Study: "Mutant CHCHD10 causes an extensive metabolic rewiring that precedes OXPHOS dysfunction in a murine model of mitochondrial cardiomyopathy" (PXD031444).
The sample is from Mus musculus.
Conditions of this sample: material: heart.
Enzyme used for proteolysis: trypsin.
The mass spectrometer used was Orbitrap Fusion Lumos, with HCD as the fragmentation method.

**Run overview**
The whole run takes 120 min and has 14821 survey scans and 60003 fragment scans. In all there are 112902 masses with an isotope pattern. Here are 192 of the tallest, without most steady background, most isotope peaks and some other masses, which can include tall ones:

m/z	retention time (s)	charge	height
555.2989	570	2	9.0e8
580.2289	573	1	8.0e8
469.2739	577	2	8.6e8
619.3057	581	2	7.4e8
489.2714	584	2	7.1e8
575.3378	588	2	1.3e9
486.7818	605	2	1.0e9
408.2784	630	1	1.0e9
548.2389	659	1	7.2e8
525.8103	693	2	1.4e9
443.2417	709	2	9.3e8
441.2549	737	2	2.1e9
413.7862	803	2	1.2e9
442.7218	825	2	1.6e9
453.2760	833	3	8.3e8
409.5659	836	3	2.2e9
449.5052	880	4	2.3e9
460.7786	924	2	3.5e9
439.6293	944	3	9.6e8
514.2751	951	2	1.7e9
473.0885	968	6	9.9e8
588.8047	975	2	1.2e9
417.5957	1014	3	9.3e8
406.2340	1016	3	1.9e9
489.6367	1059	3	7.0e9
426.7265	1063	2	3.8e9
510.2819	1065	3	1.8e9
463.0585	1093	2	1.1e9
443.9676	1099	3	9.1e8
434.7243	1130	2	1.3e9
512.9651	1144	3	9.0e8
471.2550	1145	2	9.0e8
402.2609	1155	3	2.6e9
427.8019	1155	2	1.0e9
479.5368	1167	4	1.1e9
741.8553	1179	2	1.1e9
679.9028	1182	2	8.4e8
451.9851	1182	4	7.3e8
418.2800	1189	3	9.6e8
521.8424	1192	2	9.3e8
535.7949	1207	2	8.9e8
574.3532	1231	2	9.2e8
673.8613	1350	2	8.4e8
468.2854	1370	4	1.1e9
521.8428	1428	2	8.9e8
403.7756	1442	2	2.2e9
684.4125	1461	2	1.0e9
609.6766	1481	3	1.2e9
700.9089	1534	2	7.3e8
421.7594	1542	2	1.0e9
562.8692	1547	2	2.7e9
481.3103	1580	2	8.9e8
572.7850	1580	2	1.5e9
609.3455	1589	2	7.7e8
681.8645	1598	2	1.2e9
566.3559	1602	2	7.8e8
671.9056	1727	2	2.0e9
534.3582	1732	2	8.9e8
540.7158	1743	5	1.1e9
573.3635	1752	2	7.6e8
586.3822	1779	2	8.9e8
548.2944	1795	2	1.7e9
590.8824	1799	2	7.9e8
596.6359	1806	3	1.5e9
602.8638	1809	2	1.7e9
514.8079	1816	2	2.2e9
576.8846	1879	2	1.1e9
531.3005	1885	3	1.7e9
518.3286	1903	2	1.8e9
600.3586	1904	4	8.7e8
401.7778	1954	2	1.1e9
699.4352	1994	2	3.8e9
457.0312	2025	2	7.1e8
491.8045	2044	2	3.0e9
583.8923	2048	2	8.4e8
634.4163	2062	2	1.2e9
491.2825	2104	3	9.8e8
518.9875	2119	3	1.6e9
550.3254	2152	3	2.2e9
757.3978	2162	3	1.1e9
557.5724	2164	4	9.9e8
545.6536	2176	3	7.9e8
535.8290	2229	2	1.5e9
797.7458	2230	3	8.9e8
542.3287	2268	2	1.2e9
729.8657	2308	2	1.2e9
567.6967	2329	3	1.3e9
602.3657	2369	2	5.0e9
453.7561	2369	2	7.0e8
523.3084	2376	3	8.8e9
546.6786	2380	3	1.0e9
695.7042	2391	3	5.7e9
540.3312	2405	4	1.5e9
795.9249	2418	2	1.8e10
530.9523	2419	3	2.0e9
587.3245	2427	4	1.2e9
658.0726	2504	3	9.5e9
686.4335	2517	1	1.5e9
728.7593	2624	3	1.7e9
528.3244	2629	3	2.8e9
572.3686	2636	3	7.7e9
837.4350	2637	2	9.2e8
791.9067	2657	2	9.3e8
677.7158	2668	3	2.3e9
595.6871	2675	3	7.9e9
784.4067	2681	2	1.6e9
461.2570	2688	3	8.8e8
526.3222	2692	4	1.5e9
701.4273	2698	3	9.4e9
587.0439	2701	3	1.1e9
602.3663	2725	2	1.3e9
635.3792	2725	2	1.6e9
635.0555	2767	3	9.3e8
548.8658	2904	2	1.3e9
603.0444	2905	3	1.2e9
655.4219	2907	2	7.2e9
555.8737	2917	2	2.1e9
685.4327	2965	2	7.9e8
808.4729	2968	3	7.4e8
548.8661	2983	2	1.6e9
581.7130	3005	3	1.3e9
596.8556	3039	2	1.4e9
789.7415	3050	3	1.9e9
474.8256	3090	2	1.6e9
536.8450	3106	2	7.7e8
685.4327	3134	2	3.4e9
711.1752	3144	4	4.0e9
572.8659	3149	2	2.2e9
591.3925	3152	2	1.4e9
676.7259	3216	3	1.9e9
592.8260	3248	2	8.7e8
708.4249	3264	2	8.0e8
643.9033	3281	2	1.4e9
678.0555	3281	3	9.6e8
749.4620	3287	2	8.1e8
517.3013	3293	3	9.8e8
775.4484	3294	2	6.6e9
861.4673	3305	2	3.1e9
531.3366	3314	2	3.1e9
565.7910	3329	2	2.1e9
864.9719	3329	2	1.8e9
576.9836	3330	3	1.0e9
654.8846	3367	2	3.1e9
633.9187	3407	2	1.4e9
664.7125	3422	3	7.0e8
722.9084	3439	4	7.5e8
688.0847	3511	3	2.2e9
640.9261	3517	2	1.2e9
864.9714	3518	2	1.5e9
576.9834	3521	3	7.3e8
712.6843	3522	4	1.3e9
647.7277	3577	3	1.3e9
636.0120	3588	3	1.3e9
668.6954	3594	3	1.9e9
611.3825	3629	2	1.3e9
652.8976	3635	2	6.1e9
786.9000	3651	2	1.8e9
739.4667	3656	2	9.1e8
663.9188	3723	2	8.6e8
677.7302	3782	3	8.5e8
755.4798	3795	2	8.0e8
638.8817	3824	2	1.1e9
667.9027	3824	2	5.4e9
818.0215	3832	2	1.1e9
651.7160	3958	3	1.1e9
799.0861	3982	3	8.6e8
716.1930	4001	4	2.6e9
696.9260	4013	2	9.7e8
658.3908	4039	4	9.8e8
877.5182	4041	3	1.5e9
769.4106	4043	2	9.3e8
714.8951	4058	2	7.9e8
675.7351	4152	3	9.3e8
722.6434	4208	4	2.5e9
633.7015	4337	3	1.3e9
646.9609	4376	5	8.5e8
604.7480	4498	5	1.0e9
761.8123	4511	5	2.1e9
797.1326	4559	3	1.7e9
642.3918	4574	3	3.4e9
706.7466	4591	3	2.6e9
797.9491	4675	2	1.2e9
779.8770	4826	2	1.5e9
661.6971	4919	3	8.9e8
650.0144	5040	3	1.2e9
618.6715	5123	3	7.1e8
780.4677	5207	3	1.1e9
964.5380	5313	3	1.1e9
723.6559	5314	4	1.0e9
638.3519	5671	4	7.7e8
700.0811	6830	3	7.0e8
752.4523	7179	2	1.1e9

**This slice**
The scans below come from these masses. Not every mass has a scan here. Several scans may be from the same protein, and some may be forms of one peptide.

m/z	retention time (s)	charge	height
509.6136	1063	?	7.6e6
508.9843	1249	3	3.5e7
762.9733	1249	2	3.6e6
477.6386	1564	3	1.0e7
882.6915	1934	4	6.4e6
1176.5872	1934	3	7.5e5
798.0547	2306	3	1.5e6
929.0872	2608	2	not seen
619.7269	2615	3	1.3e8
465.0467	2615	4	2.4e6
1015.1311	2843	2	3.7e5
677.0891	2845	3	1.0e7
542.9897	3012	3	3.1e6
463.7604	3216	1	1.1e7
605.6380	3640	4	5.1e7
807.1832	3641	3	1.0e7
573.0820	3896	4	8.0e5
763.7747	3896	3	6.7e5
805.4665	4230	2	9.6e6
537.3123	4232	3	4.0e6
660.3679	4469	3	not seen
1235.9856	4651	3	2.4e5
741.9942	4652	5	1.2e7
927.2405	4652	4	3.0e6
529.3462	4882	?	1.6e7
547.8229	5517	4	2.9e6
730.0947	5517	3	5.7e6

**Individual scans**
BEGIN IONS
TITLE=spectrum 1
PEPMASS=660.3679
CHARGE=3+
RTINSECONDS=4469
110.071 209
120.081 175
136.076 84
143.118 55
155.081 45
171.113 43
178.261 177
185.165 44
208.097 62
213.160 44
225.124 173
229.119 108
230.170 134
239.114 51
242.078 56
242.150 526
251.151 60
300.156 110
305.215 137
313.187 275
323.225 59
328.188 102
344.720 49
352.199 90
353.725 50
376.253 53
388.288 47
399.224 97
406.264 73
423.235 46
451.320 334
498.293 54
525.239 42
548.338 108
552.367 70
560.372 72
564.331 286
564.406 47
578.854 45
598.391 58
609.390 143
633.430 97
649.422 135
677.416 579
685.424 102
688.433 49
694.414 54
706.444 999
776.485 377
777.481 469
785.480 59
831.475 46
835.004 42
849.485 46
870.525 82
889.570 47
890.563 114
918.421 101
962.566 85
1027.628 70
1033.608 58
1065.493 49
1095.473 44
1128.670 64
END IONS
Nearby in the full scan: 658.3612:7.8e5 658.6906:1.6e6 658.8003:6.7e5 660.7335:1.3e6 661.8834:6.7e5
First choice: none found

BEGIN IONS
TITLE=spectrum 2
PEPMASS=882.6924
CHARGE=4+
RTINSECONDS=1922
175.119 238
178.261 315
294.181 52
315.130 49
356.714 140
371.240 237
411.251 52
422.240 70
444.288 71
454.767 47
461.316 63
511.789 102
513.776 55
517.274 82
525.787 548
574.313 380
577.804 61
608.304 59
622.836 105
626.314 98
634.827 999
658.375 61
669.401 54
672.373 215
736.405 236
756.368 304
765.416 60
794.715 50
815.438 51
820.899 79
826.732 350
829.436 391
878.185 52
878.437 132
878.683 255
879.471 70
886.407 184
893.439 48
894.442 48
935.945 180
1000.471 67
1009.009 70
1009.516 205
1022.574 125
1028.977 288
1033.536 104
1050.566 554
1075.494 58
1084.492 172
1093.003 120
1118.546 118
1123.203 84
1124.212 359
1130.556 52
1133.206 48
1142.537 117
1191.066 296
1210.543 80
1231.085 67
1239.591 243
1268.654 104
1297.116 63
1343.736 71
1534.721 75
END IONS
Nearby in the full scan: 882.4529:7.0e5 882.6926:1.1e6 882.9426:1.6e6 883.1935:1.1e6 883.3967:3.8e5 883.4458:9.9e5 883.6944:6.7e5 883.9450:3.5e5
First choice: [TMTpro]-RPQYSNPPVQGEVMEGADNQGAGEQGRPVR - 99%
Fragment annotation: {"y1": 175.119, "internal-PPV": 294.181, "internal-QGE": 315.130, "y6^2": 356.714, "y3": 371.240, "internal-PPVQ": 422.240, "b1": 461.316, "y10^2": 513.776, "b6-NH3^2": 517.274, "b6^2": 525.787, "b7^2": 574.313, "y11^2": 577.804, "internal-PPVQGE": 608.304, "b8^2": 622.836, "y12-NH3^2": 626.314, "y12^2": 634.827, "b3-NH3": 669.401, "b9^2": 672.373, "b10^2": 736.405, "y15^2": 756.368, "y24^3": 826.732, "b12^2": 829.436, "precursor-H2O^4": 878.185, "precursor-NH3^4": 878.437, "precursor-NH3^4 isotope": 878.683, "y17^2": 886.407, "y18^2": 935.945, "y19^2": 1000.471, "b15^2": 1009.009, "y10-NH3": 1009.516, "a6": 1022.574, "y20^2": 1028.977, "b6-NH3": 1033.536, "b6": 1050.566, "y21-NH3^2": 1084.492, "y21^2": 1093.003, "b29^3": 1118.546, "b18^2": 1130.556, "y22^2": 1142.537, "y23^2": 1191.066, "y24-NH3^2": 1231.085, "y24^2": 1239.591, "y12": 1268.654, "b9": 1343.736}

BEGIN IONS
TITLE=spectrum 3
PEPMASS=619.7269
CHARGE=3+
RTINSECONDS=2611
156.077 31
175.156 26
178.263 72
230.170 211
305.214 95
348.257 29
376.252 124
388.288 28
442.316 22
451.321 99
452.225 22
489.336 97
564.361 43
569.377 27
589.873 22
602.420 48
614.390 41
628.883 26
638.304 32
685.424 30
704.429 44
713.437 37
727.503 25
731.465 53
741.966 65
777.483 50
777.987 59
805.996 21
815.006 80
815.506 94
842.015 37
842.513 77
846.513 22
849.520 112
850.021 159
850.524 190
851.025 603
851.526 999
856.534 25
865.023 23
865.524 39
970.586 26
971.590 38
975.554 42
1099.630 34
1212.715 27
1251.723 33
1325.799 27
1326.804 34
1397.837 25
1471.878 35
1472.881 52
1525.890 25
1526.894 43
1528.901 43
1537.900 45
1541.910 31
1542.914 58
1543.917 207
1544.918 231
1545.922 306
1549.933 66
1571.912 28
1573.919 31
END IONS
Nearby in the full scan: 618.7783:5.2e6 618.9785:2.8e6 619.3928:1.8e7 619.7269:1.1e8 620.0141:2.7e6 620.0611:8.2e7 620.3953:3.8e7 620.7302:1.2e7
First choice: [TMTpro]-ALLENEK[TMTpro]K[TMTpro] - 90%
Fragment annotation: {"whole tag": 305.214, "a1": 348.257, "b1": 376.252, "y2^2": 442.316, "y1": 451.321, "b2": 489.336, "b3": 602.420, "b4": 731.465}

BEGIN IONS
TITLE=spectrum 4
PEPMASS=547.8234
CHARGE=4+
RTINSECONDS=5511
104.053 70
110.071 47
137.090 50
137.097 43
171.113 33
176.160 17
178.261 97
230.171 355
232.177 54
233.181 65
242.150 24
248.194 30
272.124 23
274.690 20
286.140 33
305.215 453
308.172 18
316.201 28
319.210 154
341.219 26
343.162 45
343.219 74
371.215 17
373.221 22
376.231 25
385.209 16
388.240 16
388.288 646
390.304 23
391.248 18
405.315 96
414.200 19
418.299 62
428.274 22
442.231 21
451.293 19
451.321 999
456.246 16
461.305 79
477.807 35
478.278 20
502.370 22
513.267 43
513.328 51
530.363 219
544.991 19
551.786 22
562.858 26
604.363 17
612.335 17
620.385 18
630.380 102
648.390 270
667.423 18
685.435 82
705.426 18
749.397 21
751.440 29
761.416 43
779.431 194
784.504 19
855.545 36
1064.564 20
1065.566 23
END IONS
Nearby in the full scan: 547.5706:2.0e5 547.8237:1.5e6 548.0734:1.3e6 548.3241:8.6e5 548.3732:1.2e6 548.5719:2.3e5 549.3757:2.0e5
First choice: [TMTpro]-IETMLGDVAVAVHPK[TMTpro] - 99%
Fragment annotation: {"imm(M)": 104.053, "imm(H)": 110.071, "internal-LG": 171.113, "internal-AVA": 242.150, "internal-GDV": 272.124, "y2^2": 274.690, "internal-LGD": 286.140, "whole tag": 305.215, "internal-AVH": 308.172, "internal-VAVA": 341.219, "internal-GDVA": 343.162, "y3^2": 343.219, "internal-LGDV": 385.209, "a1": 390.304, "b1": 418.299, "y5^2": 428.274, "y1": 451.321, "y6^2": 477.807, "y7^2": 513.328, "y2-H2O": 530.363, "y8^2": 562.858, "b3-H2O": 630.380, "b3": 648.390, "y3-H2O": 667.423, "y3": 685.435, "y11^2": 705.426, "a4": 751.440, "b4-H2O": 761.416, "b4": 779.431, "y4": 784.504, "y5": 855.545, "b7": 1064.564, "b7 isotope": 1065.566}

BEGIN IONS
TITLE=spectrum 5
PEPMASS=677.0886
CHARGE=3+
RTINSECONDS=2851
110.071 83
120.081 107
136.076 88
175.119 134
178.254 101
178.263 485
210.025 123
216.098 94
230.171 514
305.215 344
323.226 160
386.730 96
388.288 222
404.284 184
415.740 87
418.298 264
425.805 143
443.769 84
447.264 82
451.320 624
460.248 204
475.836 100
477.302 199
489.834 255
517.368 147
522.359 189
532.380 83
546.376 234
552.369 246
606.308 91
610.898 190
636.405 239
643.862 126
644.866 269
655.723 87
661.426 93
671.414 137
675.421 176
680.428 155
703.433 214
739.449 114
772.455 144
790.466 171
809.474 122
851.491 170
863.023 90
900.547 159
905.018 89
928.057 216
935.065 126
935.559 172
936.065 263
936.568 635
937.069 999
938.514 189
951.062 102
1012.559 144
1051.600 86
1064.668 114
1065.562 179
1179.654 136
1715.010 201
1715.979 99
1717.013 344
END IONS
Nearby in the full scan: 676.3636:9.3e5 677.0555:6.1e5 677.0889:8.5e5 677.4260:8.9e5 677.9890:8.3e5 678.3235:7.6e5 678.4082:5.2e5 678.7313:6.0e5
First choice: [TMTpro]-LK[TMTpro]QIEEQTK[TMTpro] - 99%
Fragment annotation: {"whole tag": 305.215, "b1": 418.298, "b2^2": 425.805, "y1": 451.320, "b3^2": 489.834, "b4^2": 546.376, "y2": 552.369, "b5^2": 610.898, "precursor-NH3^3": 671.414, "b6^2": 675.421, "y3": 680.428, "b7^2": 739.449, "y4": 809.474, "y5": 938.514, "y6": 1051.600, "y7": 1179.654}

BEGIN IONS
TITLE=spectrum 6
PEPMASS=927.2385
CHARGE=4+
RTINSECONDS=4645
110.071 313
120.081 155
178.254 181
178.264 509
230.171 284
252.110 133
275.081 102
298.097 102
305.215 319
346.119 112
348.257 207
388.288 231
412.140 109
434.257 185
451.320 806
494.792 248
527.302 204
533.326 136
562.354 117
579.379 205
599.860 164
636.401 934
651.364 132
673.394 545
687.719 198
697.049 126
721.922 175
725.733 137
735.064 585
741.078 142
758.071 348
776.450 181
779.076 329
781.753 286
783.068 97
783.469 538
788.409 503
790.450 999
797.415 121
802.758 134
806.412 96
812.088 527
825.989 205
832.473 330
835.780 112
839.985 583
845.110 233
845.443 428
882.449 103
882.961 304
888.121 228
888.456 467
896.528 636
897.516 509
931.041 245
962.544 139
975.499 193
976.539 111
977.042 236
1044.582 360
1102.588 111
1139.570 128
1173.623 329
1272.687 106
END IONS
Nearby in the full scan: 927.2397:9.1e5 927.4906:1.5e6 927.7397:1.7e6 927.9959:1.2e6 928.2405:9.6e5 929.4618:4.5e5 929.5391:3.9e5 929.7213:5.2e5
First choice: [TMTpro]-EVLADRPLFPHVLC[Carbamidomethyl]HNC[Carbamidomethyl]AVEFNFGQK[TMTpro] - 99%
Fragment annotation: {"imm(H)": 110.071, "imm(F)": 120.081, "internal-HN": 252.110, "internal-NC[Carbamidomethyl]": 275.081, "internal-C[Carbamidomethyl]H": 298.097, "whole tag": 305.215, "internal-NC[Carbamidomethyl]A": 346.119, "internal-C[Carbamidomethyl]HN": 412.140, "b1": 434.257, "y1": 451.320, "b6^2": 494.792, "b11^3": 527.302, "b2": 533.326, "y2-NH3": 562.354, "y2": 579.379, "b8^2": 599.860, "y3": 636.401, "b14^3": 651.364, "b9^2": 673.394, "b15^3": 697.049, "b10^2": 721.922, "b16^3": 735.064, "y4": 783.469, "b17^3": 788.409, "b11^2": 790.450, "b18^3": 812.088, "b5": 832.473, "b12^2": 839.985, "b19^3": 845.110, "b19^3 isotope": 845.443, "b20^3": 888.121, "b20^3 isotope": 888.456, "b13^2": 896.528, "y5": 897.516, "b14^2": 976.539, "b14^2 isotope": 977.042, "y6": 1044.582, "y7": 1173.623, "y8": 1272.687}

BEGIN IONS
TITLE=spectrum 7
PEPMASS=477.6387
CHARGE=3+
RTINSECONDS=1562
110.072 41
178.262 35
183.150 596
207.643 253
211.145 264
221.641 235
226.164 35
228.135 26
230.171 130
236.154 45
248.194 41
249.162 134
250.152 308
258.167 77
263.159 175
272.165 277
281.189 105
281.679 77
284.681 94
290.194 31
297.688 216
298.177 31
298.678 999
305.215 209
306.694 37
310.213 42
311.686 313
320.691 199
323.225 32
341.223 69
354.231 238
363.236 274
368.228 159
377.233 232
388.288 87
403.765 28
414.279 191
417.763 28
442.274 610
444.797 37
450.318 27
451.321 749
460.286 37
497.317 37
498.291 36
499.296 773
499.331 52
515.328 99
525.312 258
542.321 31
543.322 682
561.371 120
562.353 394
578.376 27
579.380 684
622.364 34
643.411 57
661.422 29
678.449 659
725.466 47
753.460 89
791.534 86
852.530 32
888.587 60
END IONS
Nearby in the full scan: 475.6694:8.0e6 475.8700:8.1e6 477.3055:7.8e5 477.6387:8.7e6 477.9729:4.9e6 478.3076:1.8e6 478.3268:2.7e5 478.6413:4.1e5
First choice: [TMTpro]-HTPVLQK[TMTpro] - 45% / [TMTpro]-HPTLVQK[TMTpro] - 20%
Fragment annotation, taking the likeliest candidate: {"imm(H)": 110.072, "b1^2": 221.641, "y1^2": 226.164, "b2-H2O^2": 263.159, "b2^2": 272.165, "y2-NH3^2": 281.679, "y2^2": 290.194, "internal-TPV": 298.177, "whole tag": 305.215, "internal-PVL": 310.213, "b3-H2O^2": 311.686, "b3^2": 320.691, "a1": 414.279, "b5-H2O^2": 417.763, "b1": 442.274, "y5^2": 444.797, "y1": 451.321, "a2": 515.328, "b2-H2O": 525.312, "b2": 543.322, "y2-H2O": 561.371, "y2-NH3": 562.353, "y2": 579.380, "b3-H2O": 622.364, "y4": 791.534, "b5": 852.530, "y5": 888.587}

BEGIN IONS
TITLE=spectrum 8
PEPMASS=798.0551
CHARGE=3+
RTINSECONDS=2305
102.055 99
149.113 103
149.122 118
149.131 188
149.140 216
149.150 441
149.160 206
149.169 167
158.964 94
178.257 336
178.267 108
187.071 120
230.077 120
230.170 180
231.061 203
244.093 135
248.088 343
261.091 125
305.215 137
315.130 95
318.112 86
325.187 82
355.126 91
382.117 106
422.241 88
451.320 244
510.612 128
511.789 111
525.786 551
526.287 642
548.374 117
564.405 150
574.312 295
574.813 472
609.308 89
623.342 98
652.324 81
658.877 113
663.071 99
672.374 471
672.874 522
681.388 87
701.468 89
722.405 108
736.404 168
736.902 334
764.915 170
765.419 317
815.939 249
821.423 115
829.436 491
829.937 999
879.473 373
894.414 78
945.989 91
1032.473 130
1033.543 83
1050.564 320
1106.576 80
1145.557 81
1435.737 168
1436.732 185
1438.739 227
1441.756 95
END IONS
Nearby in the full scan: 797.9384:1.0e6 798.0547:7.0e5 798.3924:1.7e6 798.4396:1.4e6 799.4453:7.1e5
Compared with scan 2, this peptide measures about 1135.60 Da lighter. Recurring here: scan 2's b6, b6^2, b7^2, b9^2, b10^2 and b12^2.
First choice: [TMTpro]-RPQYSNPPVQGEVMEGADN - 90%
Fragment annotation: {"imm(E)": 102.055, "y2-H2O": 230.077, "y2-NH3": 231.061, "internal-GAD": 244.093, "y2": 248.088, "whole tag": 305.215, "internal-QGE": 315.130, "internal-MEG": 318.112, "internal-PVQ": 325.187, "internal-PPVQ": 422.241, "b6^2": 525.786, "b6^2 isotope": 526.287, "b7^2": 574.312, "b9^2": 672.374, "b9^2 isotope": 672.874, "b10^2": 736.404, "b11^2": 764.915, "b12^2": 829.436, "b6-NH3": 1033.543, "b6": 1050.564}

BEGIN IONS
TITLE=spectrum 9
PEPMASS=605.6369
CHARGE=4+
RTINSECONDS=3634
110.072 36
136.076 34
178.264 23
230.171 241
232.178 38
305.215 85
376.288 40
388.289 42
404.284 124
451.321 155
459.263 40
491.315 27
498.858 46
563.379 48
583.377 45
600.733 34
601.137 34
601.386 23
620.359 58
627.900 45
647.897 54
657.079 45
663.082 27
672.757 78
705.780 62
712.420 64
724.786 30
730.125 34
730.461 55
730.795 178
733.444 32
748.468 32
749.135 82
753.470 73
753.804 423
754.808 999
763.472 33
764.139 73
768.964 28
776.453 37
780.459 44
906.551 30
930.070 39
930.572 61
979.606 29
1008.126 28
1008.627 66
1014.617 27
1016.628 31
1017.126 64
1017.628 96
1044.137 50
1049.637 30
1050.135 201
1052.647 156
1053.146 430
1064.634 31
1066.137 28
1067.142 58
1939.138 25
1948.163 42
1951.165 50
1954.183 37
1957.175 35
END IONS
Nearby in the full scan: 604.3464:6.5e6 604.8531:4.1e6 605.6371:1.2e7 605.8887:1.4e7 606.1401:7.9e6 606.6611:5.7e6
First choice: [TMTpro]-VSELK[TMTpro]EELK[TMTpro]K[TMTpro] - 99%
Fragment annotation: {"whole tag": 305.215, "a1": 376.288, "b1": 404.284, "y1": 451.321, "b2": 491.315, "y3^2": 498.858, "y4^2": 563.379, "b5^2": 583.377, "y7^3": 600.733, "precursor-H2O^4": 601.137, "precursor-NH3^4": 601.386, "b3": 620.359, "y5^2": 627.900, "b6^2": 647.897, "b9^3": 657.079, "y9^3": 672.757, "b7^2": 712.420, "b4": 733.444, "b8^2": 768.964, "y9^2": 1008.627}

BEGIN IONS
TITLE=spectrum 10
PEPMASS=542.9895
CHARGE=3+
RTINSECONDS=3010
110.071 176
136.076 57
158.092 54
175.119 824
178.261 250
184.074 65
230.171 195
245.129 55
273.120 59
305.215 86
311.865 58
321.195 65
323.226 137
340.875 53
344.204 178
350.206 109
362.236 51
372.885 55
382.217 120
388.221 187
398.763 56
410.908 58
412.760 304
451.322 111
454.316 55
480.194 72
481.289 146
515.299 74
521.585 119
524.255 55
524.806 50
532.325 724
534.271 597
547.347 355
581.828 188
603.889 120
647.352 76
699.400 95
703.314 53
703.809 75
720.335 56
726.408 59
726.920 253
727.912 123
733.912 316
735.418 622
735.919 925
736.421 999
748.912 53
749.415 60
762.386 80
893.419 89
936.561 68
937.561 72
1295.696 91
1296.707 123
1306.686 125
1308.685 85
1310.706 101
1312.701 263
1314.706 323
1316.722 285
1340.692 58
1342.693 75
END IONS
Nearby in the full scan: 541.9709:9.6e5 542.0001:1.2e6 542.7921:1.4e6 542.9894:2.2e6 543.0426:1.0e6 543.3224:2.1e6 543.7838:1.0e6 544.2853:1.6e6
First choice: [TMTpro]-GLK[TMTpro]ADLMDR - 98%
Fragment annotation: {"y1-NH3": 158.092, "y1": 175.119, "y2-NH3": 273.120, "whole tag": 305.215, "b1": 362.236, "b3^2": 454.316, "y4": 534.271, "b5^2": 547.347, "b6^2": 603.889, "y6-NH3": 703.314, "y6": 720.335, "b8^2": 726.920}

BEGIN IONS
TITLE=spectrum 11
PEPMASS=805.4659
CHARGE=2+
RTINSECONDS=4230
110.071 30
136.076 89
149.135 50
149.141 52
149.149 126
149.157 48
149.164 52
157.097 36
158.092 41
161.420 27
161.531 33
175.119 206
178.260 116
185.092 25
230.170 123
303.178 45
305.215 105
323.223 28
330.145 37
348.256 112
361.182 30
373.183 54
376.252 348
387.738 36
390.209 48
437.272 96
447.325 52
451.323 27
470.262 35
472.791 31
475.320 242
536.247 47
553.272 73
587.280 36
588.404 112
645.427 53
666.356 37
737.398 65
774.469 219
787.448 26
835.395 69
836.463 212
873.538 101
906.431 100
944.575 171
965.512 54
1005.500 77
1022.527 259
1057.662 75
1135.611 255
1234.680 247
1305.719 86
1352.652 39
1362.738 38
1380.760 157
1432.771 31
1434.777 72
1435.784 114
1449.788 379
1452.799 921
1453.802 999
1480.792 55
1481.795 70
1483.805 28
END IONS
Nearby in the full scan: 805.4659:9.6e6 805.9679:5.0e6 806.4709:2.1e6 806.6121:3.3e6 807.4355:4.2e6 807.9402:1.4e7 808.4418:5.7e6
First choice: [TMTpro]-AVLGEVALYSGAR - 99%
Fragment annotation: {"imm(Y)": 136.076, "y1-NH3": 158.092, "y1": 175.119, "y3": 303.178, "whole tag": 305.215, "a1": 348.256, "y4-NH3": 373.183, "b1": 376.252, "y4": 390.209, "a2": 447.325, "b2": 475.320, "y5-NH3": 536.247, "y5": 553.272, "b3": 588.404, "b4": 645.427, "y6": 666.356, "y7": 737.398, "b5": 774.469, "y8": 836.463, "b6": 873.538, "b7": 944.575, "y9": 965.512, "y10-NH3": 1005.500, "y10": 1022.527, "b8": 1057.662, "y11": 1135.611, "y12": 1234.680}

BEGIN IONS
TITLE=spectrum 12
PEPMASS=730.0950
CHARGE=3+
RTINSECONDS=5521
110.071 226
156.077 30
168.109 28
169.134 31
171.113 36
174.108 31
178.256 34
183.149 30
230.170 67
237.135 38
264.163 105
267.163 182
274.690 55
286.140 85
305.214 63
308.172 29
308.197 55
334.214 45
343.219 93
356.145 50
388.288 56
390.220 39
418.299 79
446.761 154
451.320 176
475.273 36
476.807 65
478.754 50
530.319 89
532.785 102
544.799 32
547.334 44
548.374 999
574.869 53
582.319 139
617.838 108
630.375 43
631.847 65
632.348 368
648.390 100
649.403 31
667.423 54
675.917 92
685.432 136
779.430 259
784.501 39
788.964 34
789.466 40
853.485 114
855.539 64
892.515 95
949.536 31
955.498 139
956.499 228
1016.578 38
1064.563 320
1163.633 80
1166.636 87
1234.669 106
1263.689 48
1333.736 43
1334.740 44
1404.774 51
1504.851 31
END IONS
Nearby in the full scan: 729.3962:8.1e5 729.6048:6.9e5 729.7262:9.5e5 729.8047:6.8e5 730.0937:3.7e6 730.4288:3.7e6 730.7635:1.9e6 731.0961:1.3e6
The same neutral mass as scan 4, at another charge and at about the same time. Recurring here: scan 4's b4, b7, y1, y2^2, y3, y3^2, y4 and y5.
First choice: [TMTpro]-IETMLGDVAVAVHPK[TMTpro] - 99%
Fragment annotation: {"imm(H)": 110.071, "internal-LG": 171.113, "internal-VH": 237.135, "y2^2": 274.690, "internal-LGD": 286.140, "whole tag": 305.214, "internal-AVH": 308.172, "y3^2": 343.219, "b1": 418.299, "y1": 451.320, "y2": 548.374, "b3-H2O": 630.375, "b3": 648.390, "y3-H2O": 667.423, "y3": 685.432, "b4": 779.430, "y4": 784.501, "y5": 855.539, "b5": 892.515, "b6": 949.536, "b7": 1064.563, "b8": 1163.633, "b9": 1234.669, "b10": 1333.736, "b10 isotope": 1334.740, "b11": 1404.774}

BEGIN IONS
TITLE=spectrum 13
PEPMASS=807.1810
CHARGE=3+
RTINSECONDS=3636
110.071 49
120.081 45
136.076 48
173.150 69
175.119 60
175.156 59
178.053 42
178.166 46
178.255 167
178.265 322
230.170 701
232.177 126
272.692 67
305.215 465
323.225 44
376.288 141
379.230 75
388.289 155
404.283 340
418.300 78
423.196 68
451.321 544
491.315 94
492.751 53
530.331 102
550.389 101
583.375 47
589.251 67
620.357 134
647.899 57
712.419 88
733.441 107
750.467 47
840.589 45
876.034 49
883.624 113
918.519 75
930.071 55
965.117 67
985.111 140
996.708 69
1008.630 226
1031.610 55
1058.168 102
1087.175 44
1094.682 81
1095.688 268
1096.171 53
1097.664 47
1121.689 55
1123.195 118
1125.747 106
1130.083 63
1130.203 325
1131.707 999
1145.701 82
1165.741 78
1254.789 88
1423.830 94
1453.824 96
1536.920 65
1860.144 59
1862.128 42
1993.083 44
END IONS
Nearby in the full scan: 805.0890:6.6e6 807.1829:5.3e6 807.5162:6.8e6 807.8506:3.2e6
Same neutral mass as scan 9, at another charge and at about the same time. Shared peaks include scan 9's b2, b3, b4, b5^2, b6^2, b7^2, y1 and y9^2.
First choice: [TMTpro]-VSELK[TMTpro]EELK[TMTpro]K[TMTpro] - 99%
Fragment annotation: {"whole tag": 305.215, "a1": 376.288, "b1": 404.283, "y1": 451.321, "b2": 491.315, "b5^2": 583.375, "b3": 620.357, "b6^2": 647.899, "b7^2": 712.419, "b4": 733.441, "y2": 883.624, "y8^2": 965.117, "b9^2": 985.111, "y3": 996.708, "y9^2": 1008.630, "y4": 1125.747, "b5": 1165.741, "y5": 1254.789, "b7": 1423.830, "b8": 1536.920}

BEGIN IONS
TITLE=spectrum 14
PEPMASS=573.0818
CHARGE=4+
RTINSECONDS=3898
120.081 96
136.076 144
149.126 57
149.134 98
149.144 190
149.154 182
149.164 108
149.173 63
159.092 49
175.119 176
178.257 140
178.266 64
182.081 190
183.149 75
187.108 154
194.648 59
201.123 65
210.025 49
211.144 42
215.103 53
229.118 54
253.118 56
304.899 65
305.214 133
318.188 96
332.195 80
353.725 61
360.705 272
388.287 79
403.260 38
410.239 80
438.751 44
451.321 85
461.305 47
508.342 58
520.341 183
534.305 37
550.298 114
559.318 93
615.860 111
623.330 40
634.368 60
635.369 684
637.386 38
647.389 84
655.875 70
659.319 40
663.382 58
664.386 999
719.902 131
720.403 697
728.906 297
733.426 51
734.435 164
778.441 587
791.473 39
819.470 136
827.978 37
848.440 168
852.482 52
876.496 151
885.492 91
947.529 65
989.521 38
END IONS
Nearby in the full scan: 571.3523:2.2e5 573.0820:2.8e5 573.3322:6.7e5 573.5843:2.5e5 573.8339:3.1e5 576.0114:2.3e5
First choice: SK[TMTpro]DVVEPLLRPQWYVR - 99%
Fragment annotation: {"imm(Y)": 136.076, "imm(W)": 159.092, "y1": 175.119, "internal-PL-CO": 183.149, "internal-DV-CO": 187.108, "internal-VE-CO": 201.123, "internal-PL": 211.144, "internal-DV": 215.103, "internal-VE": 229.118, "whole tag": 305.214, "b3^2": 318.188, "b2": 520.341, "y8^2": 559.318, "y9^2": 615.860, "y4": 623.330, "b3": 635.369, "y10-NH3^2": 655.875, "y10^2": 664.386, "y11-H2O^2": 719.902, "y11^2": 728.906, "b4": 734.435, "y12^2": 778.441, "y13^2": 827.978, "y6": 848.440, "y14^2": 885.492}

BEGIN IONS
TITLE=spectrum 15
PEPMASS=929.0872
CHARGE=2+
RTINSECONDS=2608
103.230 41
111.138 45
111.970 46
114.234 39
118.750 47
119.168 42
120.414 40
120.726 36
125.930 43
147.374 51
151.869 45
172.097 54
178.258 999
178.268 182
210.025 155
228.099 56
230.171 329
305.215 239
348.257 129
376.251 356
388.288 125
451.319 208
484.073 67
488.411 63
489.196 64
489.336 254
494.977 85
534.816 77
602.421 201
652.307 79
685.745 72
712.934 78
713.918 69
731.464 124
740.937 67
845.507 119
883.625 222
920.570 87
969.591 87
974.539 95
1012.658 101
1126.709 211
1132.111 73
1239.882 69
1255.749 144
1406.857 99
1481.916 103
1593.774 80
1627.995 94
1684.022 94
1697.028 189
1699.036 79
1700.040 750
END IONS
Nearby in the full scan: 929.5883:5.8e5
Same neutral mass as scan 3, at another charge and at about the same time. Shared peaks include that scan's b1, b2, b3, b4 and y1.
First choice: [TMTpro]-ALLENEK[TMTpro]K[TMTpro] - 99%
Fragment annotation: {"whole tag": 305.215, "a1": 348.257, "b1": 376.251, "y1": 451.319, "b2": 489.336, "b3": 602.421, "b4": 731.464, "b5": 845.507, "y2": 883.625, "precursor-NH3^2": 920.570, "b6": 974.539, "y3": 1012.658, "y4": 1126.709, "y5": 1255.749, "b7": 1406.857, "y7": 1481.916}

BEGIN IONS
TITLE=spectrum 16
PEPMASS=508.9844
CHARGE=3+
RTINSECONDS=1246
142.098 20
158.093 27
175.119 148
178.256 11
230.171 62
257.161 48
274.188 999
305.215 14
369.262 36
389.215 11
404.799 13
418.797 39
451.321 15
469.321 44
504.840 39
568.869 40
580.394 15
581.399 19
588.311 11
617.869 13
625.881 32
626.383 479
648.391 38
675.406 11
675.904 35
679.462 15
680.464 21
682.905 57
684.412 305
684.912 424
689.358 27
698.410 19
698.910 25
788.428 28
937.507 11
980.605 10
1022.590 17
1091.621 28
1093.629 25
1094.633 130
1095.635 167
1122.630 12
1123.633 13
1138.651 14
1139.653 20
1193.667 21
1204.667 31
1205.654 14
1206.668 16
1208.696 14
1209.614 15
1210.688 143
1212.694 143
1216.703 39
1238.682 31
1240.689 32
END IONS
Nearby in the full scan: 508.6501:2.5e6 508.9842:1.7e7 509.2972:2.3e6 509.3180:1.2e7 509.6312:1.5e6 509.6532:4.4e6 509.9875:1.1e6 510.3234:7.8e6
First choice: [TMTpro]-K[TMTpro]VTAQDVR - 99%
Fragment annotation: {"y1-NH3": 158.093, "y1": 175.119, "y2-NH3": 257.161, "y2": 274.188, "whole tag": 305.215, "b1^2": 369.262, "y3": 389.215, "b2^2": 418.797, "b3^2": 469.321, "b4^2": 504.840, "b5^2": 568.869, "y5": 588.311, "b6-NH3^2": 617.869, "b6^2": 626.383, "y6": 689.358, "y7": 788.428}

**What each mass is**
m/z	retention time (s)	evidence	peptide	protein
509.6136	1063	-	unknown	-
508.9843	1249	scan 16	[TMTpro]-K[TMTpro]VTAQDVR	Msn
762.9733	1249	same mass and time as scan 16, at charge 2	[TMTpro]-K[TMTpro]VTAQDVR	Msn
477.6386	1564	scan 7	[TMTpro]-HTPVLQK[TMTpro] (only a guess)	-
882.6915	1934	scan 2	[TMTpro]-RPQYSNPPVQGEVMEGADNQGAGEQGRPVR	Ybx1
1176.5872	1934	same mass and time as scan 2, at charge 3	[TMTpro]-RPQYSNPPVQGEVMEGADNQGAGEQGRPVR	Ybx1
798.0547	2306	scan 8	[TMTpro]-RPQYSNPPVQGEVMEGADN	Ybx1
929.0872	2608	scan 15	[TMTpro]-ALLENEK[TMTpro]K[TMTpro]	Msn
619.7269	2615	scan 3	[TMTpro]-ALLENEK[TMTpro]K[TMTpro]	Msn
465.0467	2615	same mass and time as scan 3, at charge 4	[TMTpro]-ALLENEK[TMTpro]K[TMTpro]	Msn
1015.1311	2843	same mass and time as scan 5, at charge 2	[TMTpro]-LK[TMTpro]QIEEQTK[TMTpro]	Msn
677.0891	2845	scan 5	[TMTpro]-LK[TMTpro]QIEEQTK[TMTpro]	Msn
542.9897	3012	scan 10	[TMTpro]-GLK[TMTpro]ADLMDR	Hnrnpu
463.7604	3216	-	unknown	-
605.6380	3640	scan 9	[TMTpro]-VSELK[TMTpro]EELK[TMTpro]K[TMTpro]	Hnrnpu
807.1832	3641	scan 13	[TMTpro]-VSELK[TMTpro]EELK[TMTpro]K[TMTpro]	Hnrnpu
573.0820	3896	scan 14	SK[TMTpro]DVVEPLLRPQWYVR	Vars1
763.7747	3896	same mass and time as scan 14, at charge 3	SK[TMTpro]DVVEPLLRPQWYVR	Vars1
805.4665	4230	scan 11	[TMTpro]-AVLGEVALYSGAR	Vars1
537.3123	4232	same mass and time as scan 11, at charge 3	[TMTpro]-AVLGEVALYSGAR	Vars1
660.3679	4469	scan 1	unknown	-
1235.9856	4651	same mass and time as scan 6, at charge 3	[TMTpro]-EVLADRPLFPHVLC[Carbamidomethyl]HNC[Carbamidomethyl]AVEFNFGQK[TMTpro]	Hnrnpu
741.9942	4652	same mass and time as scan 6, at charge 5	[TMTpro]-EVLADRPLFPHVLC[Carbamidomethyl]HNC[Carbamidomethyl]AVEFNFGQK[TMTpro]	Hnrnpu
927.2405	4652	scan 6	[TMTpro]-EVLADRPLFPHVLC[Carbamidomethyl]HNC[Carbamidomethyl]AVEFNFGQK[TMTpro]	Hnrnpu
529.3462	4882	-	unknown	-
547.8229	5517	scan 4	[TMTpro]-IETMLGDVAVAVHPK[TMTpro]	Vars1
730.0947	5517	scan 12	[TMTpro]-IETMLGDVAVAVHPK[TMTpro]	Vars1

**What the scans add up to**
- Scans 2 and 8: 2 peptides of Y-box-binding protein 1 (Ybx1, P62960). These scans cover residues 203-232 of its 322 residues.
- Scans 3, 5, 15 and 16: 3 peptides of Moesin (Msn, P26041). These scans cover residues 64-71, 321-328 and 351-359 of its 577 residues.
- Scans 4, 11, 12 and 14: 3 peptides of Valine--tRNA ligase (Vars1, Q9Z1Q9). These scans cover residues 202-214, 537-551 and 665-680 of its 1263 residues.
- Scans 6, 9, 10 and 13: 3 peptides of Heterogeneous nuclear ribonucleoprotein U (Hnrnpu, Q8VEK3). These scans cover residues 13-22, 29-37 and 413-438 of its 800 residues.